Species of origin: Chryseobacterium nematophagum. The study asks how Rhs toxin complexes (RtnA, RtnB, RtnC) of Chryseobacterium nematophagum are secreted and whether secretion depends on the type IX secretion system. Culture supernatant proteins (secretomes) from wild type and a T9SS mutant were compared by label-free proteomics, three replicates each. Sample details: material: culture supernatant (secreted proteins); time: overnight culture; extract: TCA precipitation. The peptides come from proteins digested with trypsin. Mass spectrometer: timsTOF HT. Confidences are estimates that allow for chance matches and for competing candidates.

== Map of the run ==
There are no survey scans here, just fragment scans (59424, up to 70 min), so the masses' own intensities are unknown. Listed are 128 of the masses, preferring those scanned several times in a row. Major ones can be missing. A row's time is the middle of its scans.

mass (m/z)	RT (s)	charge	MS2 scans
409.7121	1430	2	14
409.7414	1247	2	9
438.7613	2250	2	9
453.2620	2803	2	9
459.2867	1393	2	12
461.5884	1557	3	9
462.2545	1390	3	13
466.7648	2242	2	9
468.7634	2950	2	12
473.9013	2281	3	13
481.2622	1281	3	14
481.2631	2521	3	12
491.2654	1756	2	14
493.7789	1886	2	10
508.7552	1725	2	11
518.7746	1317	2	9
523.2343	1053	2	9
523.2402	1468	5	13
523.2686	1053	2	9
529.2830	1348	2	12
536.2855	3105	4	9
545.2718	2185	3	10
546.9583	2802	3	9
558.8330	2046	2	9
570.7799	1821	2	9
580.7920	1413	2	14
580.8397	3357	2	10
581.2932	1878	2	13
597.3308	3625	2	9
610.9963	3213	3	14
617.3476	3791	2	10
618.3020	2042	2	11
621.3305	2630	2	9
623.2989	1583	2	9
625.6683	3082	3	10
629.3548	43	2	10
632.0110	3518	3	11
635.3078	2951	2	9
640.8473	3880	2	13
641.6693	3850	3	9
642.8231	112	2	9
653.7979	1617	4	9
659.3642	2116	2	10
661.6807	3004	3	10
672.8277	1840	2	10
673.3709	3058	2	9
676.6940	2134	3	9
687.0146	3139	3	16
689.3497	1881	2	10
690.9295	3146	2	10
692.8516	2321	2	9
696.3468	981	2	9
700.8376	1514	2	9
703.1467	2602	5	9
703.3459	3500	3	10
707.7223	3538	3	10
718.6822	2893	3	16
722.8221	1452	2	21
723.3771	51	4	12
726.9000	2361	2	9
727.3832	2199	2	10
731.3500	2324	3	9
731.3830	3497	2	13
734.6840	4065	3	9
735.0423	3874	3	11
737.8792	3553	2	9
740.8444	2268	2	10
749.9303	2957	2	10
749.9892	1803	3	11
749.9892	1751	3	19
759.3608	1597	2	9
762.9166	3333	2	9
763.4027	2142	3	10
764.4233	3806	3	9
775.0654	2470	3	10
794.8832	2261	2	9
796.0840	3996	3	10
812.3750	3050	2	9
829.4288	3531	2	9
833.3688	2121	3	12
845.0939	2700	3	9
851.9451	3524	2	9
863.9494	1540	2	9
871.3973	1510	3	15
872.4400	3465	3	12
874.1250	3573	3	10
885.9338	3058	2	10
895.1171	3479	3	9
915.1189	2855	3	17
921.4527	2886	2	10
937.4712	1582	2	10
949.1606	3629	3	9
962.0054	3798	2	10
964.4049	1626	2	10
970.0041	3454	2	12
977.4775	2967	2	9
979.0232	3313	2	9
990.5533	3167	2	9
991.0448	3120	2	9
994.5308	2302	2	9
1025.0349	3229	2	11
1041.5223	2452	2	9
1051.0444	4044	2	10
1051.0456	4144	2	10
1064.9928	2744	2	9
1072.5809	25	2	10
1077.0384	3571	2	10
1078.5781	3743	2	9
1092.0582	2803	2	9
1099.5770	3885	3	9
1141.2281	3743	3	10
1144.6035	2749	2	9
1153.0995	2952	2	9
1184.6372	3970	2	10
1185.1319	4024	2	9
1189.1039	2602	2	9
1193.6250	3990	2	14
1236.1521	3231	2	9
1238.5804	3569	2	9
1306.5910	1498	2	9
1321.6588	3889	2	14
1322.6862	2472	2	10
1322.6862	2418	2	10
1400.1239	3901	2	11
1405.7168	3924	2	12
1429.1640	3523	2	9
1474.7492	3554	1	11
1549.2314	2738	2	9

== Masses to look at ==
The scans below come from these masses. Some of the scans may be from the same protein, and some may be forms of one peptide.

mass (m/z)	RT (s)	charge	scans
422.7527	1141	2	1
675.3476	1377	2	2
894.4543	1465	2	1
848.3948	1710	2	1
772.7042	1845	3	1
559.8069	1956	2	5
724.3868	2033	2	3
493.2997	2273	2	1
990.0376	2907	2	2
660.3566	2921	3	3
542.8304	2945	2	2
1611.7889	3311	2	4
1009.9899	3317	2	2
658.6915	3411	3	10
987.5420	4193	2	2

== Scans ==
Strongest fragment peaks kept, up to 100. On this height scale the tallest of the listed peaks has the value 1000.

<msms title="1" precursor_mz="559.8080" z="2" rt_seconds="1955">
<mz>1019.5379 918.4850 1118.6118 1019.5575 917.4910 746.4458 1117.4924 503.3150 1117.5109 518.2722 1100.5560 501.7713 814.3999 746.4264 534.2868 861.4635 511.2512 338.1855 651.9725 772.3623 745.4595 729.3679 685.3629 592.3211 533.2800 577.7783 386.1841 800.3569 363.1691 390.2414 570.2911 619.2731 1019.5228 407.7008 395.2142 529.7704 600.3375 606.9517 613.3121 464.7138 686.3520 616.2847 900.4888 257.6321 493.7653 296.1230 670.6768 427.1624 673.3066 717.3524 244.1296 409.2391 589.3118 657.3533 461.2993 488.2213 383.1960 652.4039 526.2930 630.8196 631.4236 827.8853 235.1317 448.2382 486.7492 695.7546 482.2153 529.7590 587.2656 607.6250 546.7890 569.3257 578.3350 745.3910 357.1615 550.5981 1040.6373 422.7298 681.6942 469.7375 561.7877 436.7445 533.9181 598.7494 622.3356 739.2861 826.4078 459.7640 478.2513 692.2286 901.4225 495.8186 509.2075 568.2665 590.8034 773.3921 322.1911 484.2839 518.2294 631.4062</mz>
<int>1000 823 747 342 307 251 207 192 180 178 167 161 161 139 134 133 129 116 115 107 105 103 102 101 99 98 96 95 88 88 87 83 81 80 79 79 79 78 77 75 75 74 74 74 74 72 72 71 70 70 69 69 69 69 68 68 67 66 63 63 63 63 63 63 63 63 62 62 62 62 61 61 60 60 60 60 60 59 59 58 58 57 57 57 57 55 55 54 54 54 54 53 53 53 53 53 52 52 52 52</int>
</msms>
Top hit: unidentified

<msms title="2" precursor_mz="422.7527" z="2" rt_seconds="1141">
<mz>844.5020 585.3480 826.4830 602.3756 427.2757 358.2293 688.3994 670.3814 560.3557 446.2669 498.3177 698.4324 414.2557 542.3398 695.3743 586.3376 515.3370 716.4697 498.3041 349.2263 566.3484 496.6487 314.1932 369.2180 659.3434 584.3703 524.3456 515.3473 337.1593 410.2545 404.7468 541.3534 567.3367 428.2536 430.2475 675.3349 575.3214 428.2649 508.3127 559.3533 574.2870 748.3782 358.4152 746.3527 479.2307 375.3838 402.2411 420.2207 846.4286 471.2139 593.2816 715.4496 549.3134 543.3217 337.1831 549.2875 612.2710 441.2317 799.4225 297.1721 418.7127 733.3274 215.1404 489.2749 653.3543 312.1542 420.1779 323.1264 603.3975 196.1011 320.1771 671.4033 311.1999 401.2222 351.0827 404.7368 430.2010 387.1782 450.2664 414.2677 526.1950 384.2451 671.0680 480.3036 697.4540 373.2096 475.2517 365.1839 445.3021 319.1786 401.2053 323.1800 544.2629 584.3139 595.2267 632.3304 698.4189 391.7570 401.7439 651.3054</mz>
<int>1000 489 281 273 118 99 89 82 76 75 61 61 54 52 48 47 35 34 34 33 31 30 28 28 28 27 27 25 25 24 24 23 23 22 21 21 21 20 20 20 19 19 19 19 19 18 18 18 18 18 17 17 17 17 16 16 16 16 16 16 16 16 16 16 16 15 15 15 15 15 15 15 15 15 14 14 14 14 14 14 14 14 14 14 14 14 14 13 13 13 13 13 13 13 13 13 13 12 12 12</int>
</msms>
Top hit: ELSAIRR
Confidence: 0.85
Next best: something unlisted (prob. 0.15)
Annotated peaks: a2 (215.1404), b3-18 (312.1542), y2-17 (314.1932), y6-18^2+ (349.2263), y6^2+ (358.2293), b4 (401.2053), y3-17 (427.2757), y4-17 (498.3177), y4 (515.3370), y5-17 (585.3480), y5 (602.3756), b6-17 (653.3543), b6 (670.3814), y6-17 (698.4324), y6 (715.4496)

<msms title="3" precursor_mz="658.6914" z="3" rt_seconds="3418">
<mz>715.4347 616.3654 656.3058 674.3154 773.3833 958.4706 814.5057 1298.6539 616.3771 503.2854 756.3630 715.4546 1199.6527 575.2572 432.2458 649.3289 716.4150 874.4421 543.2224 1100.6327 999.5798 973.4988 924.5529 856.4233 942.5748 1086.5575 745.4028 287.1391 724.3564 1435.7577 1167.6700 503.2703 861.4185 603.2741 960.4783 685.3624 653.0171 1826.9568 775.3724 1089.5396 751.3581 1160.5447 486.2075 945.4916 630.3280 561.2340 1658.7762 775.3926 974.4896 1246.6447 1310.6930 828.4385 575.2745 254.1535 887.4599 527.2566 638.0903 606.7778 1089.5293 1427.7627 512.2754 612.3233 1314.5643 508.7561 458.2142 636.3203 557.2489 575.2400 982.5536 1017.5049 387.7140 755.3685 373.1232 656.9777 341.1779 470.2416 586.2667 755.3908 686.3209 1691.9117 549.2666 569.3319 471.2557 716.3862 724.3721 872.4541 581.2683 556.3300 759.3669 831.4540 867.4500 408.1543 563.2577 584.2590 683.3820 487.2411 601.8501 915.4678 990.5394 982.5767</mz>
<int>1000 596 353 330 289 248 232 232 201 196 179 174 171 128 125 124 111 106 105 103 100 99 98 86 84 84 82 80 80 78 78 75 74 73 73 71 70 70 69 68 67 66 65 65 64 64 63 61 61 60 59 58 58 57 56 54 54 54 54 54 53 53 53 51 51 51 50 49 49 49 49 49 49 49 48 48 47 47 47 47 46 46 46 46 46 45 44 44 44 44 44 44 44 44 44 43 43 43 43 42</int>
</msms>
Top hit: VAC[+57.0215]ETLVTTGQVVLAGEVK
Confidence: 0.99
Annotated peaks: y4 (432.2458), y5 (503.2854), b5-18 (543.2224), b5 (561.2340), y6 (616.3654), p-17^3+ (653.0171), b6-18 (656.3058), b6 (674.3154), y7 (715.4347), b7-18 (755.3685), b7 (773.3833), y8 (814.5057), b8-18 (856.4233), b8 (874.4421), y9-18 (924.5529), y9 (942.5748), y10-17 (982.5536), y10 (999.5798), y11 (1100.6327), b11 (1160.5447)

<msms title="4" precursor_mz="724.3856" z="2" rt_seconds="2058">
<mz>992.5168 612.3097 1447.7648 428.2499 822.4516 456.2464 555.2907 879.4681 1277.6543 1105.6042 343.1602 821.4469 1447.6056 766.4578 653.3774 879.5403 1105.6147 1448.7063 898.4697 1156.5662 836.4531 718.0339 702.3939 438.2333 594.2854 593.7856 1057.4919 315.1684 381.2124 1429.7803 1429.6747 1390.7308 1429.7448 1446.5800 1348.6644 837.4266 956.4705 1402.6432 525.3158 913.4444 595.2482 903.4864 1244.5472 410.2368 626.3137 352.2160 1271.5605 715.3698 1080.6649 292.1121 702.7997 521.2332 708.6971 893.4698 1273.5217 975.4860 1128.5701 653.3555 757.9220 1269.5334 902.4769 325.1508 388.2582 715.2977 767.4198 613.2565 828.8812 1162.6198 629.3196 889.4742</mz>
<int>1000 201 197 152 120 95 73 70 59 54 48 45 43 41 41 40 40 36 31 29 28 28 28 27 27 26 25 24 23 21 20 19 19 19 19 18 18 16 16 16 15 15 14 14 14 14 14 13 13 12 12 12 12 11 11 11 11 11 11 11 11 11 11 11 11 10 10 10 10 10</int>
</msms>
Top hit: no reliable match

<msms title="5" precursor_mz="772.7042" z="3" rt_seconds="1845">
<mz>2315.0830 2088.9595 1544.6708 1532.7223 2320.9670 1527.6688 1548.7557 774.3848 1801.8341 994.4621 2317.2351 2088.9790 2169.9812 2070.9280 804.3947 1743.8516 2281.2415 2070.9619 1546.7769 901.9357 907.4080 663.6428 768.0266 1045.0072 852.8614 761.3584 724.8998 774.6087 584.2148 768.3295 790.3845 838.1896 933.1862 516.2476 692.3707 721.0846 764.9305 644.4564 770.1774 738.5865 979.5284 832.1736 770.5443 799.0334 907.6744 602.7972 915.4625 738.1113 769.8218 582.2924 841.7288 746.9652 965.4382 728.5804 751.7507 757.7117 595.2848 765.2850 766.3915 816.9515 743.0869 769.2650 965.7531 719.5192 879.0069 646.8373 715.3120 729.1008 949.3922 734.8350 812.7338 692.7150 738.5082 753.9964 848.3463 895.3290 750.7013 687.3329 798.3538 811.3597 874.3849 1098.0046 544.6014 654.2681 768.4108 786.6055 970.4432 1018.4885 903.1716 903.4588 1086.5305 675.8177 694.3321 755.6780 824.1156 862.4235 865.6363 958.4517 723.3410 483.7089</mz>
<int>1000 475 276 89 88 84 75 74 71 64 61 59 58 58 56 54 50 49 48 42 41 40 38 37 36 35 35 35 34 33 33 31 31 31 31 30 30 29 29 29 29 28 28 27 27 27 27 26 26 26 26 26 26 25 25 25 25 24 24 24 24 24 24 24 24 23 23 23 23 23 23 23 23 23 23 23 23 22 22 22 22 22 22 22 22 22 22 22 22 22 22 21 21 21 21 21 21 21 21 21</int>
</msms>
Top hit: unknown

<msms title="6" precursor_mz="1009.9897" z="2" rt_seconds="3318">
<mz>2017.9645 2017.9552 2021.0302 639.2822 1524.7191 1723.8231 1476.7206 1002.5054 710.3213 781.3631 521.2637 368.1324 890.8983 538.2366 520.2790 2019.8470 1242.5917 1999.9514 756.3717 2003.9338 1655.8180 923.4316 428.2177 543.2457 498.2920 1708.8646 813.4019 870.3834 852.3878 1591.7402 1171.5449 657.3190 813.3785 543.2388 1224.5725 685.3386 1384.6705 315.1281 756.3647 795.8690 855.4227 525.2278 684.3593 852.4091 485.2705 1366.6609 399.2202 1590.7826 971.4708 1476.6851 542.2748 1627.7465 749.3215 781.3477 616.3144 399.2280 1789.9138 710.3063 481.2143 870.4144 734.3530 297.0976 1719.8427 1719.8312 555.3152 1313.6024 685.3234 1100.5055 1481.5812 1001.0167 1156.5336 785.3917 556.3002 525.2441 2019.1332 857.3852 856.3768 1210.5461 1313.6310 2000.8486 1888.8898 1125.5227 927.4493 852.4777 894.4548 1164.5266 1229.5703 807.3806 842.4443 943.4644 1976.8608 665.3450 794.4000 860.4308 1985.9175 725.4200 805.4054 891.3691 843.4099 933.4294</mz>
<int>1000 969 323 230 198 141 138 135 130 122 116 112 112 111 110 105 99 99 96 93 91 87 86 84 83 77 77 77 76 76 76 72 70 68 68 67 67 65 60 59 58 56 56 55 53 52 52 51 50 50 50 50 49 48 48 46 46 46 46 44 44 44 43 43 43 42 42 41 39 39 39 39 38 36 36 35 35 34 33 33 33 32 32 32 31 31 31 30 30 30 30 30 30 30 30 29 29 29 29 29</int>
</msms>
Top hit: EGQIDPETFFVAYSYPR
Confidence: 0.90
Annotated peaks: b3 (315.1281), b4 (428.2177), b5-18 (525.2278), b5 (543.2388), y5 (685.3234), y6 (756.3647), b8-18 (852.3878), y7 (855.4227), b8 (870.3834), y8 (1002.5054), b10 (1164.5266), y12 (1476.7206), y13 (1591.7402)

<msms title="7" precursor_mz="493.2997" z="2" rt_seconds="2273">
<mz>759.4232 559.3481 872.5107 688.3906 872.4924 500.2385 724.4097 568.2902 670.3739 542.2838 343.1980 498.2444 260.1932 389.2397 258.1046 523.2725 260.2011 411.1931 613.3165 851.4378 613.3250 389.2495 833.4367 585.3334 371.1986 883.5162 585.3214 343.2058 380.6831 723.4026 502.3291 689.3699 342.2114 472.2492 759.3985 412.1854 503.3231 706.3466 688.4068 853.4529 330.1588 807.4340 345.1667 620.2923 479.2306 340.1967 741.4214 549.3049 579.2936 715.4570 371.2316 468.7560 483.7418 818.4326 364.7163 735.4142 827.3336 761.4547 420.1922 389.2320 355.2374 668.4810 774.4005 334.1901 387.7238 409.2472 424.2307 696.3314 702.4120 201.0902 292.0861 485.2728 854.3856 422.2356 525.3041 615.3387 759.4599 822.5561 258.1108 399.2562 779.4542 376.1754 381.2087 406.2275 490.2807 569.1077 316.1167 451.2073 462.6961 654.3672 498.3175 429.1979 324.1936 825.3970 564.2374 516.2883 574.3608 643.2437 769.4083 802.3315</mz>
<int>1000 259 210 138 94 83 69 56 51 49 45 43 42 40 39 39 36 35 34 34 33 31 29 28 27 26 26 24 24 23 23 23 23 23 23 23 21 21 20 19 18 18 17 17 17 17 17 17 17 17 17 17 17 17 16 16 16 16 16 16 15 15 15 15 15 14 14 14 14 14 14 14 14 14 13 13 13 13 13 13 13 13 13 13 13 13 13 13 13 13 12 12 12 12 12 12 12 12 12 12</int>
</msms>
Top hit: LLAEGIELK
Confidence: 0.99
Annotated peaks: int(AEG) (258.1108), y2 (260.1932), y3-18 (371.2316), y3 (389.2397), b4-18 (409.2472), int(EGIE) (429.1979), y4 (502.3291), y5 (559.3481), y6-18 (670.3739), y6 (688.3906), y7-18 (741.4214), y7 (759.4232), y8 (872.5107)

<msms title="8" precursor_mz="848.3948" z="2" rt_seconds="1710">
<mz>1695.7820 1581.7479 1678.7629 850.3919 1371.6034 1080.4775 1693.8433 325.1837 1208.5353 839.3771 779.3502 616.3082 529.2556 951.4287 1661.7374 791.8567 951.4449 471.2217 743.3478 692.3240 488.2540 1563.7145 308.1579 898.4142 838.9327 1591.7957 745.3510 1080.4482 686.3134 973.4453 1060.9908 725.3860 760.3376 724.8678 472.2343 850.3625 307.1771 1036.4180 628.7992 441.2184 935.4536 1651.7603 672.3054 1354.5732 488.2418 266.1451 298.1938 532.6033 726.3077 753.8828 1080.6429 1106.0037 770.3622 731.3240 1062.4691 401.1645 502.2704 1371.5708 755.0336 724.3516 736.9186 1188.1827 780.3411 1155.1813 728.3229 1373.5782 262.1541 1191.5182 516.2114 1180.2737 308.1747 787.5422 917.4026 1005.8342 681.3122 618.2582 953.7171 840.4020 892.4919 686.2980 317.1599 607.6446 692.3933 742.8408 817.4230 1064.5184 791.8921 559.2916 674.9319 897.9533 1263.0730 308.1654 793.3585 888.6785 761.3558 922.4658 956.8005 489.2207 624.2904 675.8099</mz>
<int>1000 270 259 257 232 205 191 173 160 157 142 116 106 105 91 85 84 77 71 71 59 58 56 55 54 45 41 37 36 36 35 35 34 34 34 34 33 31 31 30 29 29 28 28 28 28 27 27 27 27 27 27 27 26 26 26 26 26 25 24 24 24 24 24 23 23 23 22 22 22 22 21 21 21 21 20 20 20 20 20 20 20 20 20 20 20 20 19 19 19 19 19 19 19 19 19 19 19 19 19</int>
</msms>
Top hit: NPIYQETASYGHMGK
Confidence: 0.99
Annotated peaks: b3-18 (307.1771), b3-17 (308.1579), b3 (325.1837), b4-17 (471.2217), y4 (472.2343), b4 (488.2540), y5 (529.2556), b5 (616.3082), b12-18^2+ (672.3054), b12^2+ (681.3122), y12^2+ (686.2980), y6 (692.3240), b6-17 (728.3229), y13^2+ (742.8408), b6 (745.3510), y7 (779.3502), p-18^2+ (839.3771), y8 (850.3919), y9 (951.4287), y10-18 (1062.4691), y10 (1080.4775), y11-17 (1191.5182), y11 (1208.5353), y12-17 (1354.5732), y12 (1371.6034), y14-18 (1563.7145), y14 (1581.7479), p (1695.7820)

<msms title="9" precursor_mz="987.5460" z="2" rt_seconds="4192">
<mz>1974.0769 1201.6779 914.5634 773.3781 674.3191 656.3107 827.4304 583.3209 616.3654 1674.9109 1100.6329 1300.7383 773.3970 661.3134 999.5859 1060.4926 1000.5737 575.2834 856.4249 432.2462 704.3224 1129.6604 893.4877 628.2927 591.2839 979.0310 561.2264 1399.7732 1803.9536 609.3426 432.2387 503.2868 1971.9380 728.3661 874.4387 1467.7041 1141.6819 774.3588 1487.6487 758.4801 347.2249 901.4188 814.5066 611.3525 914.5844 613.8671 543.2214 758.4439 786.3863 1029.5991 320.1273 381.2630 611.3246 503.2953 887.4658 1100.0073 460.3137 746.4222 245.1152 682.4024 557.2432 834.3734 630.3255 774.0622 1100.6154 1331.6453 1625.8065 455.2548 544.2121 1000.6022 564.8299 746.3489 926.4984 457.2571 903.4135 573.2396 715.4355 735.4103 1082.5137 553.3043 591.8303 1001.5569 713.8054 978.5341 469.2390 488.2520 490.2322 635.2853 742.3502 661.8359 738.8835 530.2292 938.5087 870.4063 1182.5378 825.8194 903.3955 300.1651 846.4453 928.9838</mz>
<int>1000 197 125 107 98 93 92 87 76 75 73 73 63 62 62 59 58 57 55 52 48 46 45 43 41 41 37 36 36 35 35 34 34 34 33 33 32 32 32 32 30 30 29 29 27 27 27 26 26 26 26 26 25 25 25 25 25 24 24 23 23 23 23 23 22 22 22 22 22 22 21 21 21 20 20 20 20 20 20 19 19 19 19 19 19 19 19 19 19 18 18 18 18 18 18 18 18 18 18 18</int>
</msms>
Same neutral mass as scan 3, at another charge, but 13 min later. Shared peaks include scan 3's b8, y4, y5, y6, y7, y8, y10 and y11.
Top hit: VAC[+57.0215]ETLVTTGQVVLAGEVK
Confidence: 0.90
Annotated peaks: y4 (432.2462), y5 (503.2868), b5-18 (543.2214), b5 (561.2264), y6 (616.3654), b6-18 (656.3107), b6 (674.3191), y7 (715.4355), b7 (773.3781), y8 (814.5066), a8 (846.4453), b8-18 (856.4249), b8 (874.4387), y17-18^2+ (893.4877), y18-18^2+ (928.9838), p-18^2+ (978.5341), p-17^2+ (979.0310), y10 (999.5859), y11 (1100.6329), y12 (1201.6779), y13 (1300.7383), y17 (1803.9536)

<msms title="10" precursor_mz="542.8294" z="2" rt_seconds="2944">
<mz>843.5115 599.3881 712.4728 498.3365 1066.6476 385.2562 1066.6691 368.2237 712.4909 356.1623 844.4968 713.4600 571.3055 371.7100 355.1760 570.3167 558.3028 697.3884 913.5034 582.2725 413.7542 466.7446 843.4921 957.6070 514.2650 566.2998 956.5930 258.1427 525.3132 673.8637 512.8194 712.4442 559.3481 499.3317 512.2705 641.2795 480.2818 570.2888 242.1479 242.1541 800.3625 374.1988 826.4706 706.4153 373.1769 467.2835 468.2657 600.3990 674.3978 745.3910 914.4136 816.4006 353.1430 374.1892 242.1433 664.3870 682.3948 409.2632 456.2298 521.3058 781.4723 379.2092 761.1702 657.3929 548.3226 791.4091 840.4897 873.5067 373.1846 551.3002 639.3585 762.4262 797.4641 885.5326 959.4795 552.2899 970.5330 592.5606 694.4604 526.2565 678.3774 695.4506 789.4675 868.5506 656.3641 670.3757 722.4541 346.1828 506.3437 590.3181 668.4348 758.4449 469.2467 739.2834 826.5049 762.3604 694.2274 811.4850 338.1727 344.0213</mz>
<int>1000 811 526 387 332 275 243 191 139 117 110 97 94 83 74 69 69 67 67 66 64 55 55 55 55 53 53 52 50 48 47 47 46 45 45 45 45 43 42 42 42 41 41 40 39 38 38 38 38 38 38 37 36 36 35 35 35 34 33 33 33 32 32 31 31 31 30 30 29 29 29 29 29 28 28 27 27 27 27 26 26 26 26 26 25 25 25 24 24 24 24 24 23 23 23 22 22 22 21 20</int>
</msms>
Top hit: QLMLTIPIR
Confidence: 0.99
Annotated peaks: b2 (242.1479), b3-18 (355.1760), b3-17 (356.1623), y3-17 (368.2237), b3 (373.1846), y3 (385.2562), y7-17^2+ (413.7542), b4-18 (468.2657), b4-17 (469.2467), y4 (498.3365), b5-17 (570.2888), y5 (599.3881), b6-18 (682.3948), y6-18 (694.4604), y6-17 (695.4506), y6 (712.4728), b7 (797.4641), y7-17 (826.4706), y7 (843.5115), y8 (956.5930)

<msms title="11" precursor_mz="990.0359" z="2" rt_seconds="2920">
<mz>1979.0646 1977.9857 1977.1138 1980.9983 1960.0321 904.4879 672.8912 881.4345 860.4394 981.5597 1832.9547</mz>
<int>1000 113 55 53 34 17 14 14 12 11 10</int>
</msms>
Top hit: VSSVFDLRPYAIEQNLK
Confidence: 0.90
Annotated peaks: y11^2+ (672.8912), b15^2+ (860.4394), b8 (904.4879), b16 (1832.9547), p (1979.0646)

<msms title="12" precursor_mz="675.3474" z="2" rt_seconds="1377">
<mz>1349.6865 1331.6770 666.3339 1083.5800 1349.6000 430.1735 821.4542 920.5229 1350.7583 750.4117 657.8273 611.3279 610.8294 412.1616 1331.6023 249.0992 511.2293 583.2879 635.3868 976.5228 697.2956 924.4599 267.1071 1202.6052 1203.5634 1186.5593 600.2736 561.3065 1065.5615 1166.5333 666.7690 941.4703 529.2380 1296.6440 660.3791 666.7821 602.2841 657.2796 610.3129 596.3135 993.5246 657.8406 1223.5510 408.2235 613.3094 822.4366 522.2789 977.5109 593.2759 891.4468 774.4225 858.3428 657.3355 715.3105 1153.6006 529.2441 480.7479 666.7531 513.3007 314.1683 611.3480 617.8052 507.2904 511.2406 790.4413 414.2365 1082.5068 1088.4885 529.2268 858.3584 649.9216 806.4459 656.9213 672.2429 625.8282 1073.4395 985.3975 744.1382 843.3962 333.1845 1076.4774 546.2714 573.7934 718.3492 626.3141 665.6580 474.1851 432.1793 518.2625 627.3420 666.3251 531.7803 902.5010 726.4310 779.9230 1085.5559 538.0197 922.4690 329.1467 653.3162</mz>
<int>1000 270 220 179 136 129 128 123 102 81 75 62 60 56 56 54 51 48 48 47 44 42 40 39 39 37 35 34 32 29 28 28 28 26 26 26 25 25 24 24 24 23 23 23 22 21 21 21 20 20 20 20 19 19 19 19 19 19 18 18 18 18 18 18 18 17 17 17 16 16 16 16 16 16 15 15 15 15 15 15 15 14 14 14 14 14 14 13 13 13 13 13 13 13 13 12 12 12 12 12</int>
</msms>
Top hit: EHYVADKVFNK
Confidence: 0.99
Annotated peaks: b2-18 (249.0992), b2 (267.1071), y3 (408.2235), b3-18 (412.1616), int(VADK) (414.2365), b3 (430.1735), y4 (507.2904), b4-18 (511.2293), b4 (529.2380), b5 (600.2736), b10^2+ (602.2841), y10^2+ (610.8294), y10^2+ 13C (611.3279), y5 (635.3868), p-18^2+ (666.3339), b6-18 (697.2956), b6 (715.3105), y6 (750.4117), y7 (821.4542), b7 (843.3962), y8-18 (902.5010), y8 (920.5229), b8-18 (924.4599), y9-18 (1065.5615), y9 (1083.5800), b10-17 (1186.5593), b10 (1203.5634), p (1349.6865)

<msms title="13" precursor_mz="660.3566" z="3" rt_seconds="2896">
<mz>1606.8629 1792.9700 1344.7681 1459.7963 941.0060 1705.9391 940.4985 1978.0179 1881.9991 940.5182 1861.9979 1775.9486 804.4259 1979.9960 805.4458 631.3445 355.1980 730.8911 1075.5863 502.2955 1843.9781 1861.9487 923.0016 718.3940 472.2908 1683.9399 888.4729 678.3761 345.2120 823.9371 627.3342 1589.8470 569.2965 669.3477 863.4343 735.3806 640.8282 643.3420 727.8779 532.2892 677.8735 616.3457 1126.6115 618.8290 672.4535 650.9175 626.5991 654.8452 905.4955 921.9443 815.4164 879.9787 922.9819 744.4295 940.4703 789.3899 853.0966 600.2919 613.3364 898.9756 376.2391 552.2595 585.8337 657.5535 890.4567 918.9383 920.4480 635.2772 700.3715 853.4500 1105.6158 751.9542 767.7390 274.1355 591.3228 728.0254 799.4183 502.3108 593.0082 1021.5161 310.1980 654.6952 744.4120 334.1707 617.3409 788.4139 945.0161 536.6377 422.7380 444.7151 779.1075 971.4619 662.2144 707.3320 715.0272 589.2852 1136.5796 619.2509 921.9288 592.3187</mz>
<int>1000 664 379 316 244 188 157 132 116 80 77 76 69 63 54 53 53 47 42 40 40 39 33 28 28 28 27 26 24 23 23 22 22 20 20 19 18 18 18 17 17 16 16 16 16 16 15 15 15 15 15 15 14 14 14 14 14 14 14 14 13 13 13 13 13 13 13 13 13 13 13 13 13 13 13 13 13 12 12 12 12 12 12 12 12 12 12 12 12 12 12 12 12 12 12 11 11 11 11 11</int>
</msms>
Top hit: VSSVFDLRPYAIEQNLK
Confidence: 0.99
Annotated peaks: b4-18 (355.1980), y4 (502.2955), int(FDLR) (532.2892), y5-18 (613.3364), y10^2+ (616.3457), y16^3+ (627.3342), y5 (631.3445), y6 (744.4295), y15-17^2+ (888.4729), y16^2+ (940.4985), y16^2+ 13C (941.0060), y9 (1075.5863), y11 (1344.7681), y12 (1459.7963), y13-17 (1589.8470), y13 (1606.8629), y14 (1705.9391), y15-17 (1775.9486), y15 (1792.9700), y16-18 (1861.9979)

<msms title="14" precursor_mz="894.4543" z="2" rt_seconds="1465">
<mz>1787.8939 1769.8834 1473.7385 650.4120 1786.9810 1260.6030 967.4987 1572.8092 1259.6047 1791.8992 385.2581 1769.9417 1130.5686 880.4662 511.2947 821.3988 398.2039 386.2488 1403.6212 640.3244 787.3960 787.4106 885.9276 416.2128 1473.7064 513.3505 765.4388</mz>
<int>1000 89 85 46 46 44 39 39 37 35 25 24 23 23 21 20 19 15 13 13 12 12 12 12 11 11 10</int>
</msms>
Top hit: SQVTIEYSDDHKPIR
Confidence: 0.99
Annotated peaks: y3 (385.2581), b4-18 (398.2039), b4 (416.2128), b5-18 (511.2947), y4 (513.3505), b6-18 (640.3244), y5 (650.4120), y6 (765.4388), b7 (821.3988), y7 (880.4662), y8 (967.4987), y9 (1130.5686), y10 (1259.6047), y10 13C (1260.6030), y12 (1473.7385), y13 (1572.8092), p (1787.8939)

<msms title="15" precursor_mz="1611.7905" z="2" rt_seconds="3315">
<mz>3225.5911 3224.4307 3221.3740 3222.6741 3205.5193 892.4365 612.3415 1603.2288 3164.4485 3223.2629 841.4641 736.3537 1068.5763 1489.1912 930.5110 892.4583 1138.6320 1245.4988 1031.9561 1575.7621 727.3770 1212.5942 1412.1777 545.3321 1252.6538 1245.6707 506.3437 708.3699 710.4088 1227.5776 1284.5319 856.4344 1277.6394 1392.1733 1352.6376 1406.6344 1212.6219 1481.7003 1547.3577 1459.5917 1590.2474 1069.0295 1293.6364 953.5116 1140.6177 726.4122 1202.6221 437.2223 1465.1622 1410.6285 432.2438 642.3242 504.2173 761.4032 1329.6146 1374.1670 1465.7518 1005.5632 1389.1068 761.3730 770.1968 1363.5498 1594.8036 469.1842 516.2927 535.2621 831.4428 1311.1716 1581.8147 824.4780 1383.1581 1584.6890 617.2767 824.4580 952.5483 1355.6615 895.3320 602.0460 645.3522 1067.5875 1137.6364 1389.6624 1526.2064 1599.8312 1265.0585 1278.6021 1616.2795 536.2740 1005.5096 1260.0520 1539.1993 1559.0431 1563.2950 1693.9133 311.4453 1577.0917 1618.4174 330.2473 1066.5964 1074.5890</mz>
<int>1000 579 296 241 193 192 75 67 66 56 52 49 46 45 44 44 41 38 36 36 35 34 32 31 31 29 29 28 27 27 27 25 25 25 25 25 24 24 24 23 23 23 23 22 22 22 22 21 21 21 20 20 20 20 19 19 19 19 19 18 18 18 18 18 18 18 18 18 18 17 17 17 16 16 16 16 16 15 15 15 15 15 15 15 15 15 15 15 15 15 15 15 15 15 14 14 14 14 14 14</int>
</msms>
Top hit: unassigned
Several fragments fit a peptide of similar m/z: IEQQINILNADFAGTNSDASNIPSEFDAVK (2+), giving y4 (432.2438), y8 (892.4365), b8 (952.5483), b9 (1066.5964), b11 (1252.6538), y12 (1277.6394)

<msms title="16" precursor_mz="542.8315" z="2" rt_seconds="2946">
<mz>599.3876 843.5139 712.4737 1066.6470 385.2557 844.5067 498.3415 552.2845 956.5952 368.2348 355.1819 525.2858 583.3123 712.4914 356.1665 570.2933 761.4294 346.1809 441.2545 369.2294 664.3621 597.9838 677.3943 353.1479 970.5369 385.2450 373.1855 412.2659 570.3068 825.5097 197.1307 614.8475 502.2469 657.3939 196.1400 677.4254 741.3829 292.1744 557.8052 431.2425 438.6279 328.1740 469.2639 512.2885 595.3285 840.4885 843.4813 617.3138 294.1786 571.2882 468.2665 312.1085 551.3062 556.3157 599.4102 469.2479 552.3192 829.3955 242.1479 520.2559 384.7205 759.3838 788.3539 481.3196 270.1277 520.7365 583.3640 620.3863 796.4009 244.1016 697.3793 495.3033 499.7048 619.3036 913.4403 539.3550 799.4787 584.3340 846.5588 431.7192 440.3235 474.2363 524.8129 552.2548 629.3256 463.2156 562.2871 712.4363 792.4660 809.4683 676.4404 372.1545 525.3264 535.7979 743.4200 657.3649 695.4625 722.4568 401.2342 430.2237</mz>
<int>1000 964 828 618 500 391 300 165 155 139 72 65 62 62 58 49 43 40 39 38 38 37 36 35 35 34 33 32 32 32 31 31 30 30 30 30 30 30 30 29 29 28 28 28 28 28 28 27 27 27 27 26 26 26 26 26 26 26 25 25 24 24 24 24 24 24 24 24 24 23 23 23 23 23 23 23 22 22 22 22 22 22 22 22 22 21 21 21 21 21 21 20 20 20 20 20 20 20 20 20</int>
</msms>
Same precursor as scan 10 and at about the same time. Shared peaks include that scan's b2, b3, y3, y4, y5, y6, y7 and y8.
Top hit: QLMLTIPIR
Confidence: 0.99
Annotated peaks: b2 (242.1479), int(MLT) (346.1809), b3-18 (355.1819), b3-17 (356.1665), y3-17 (368.2348), b3 (373.1855), y3 (385.2557), b4-18 (468.2665), b4-17 (469.2479), y4-17 (481.3196), y4 (498.3415), b5-17 (570.2933), y5 (599.3876), y6 (712.4737), y7-18 (825.5097), y7 (843.5139), y8 (956.5952)

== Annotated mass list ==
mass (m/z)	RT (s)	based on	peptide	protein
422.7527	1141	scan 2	ELSAIRR	metK
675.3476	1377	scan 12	EHYVADKVFNK	metK
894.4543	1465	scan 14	SQVTIEYSDDHKPIR	metK
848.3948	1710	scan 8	NPIYQETASYGHMGK	metK
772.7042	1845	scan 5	unassigned	-
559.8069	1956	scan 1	unassigned	-
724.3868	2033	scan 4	unassigned	-
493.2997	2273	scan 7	LLAEGIELK	cysS
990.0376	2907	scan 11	VSSVFDLRPYAIEQNLK	metK
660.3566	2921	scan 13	VSSVFDLRPYAIEQNLK	metK
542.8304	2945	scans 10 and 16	QLMLTIPIR	M1 family peptidase (A0A3M7LFW3)
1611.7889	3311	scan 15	unassigned	-
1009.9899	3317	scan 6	EGQIDPETFFVAYSYPR	M1 family peptidase (A0A3M7LFW3)
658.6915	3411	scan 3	VAC[+57.0215]ETLVTTGQVVLAGEVK	metK
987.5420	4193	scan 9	VAC[+57.0215]ETLVTTGQVVLAGEVK	metK

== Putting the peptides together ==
- Scans 2, 3, 8, 9, 11, 12, 13 and 14: 6 peptides of S-adenosylmethionine synthase (metK, A0A3M7LEA7). These scans cover residues 39-57, 155-161, 175-189, 351-367 and 370-395 of its 426 residues.
- Scans 6, 10 and 16: 2 peptides of M1 family peptidase (D1632_04505, A0A3M7LFW3). These scans cover residues 168-184 and 588-596 of its 622 residues.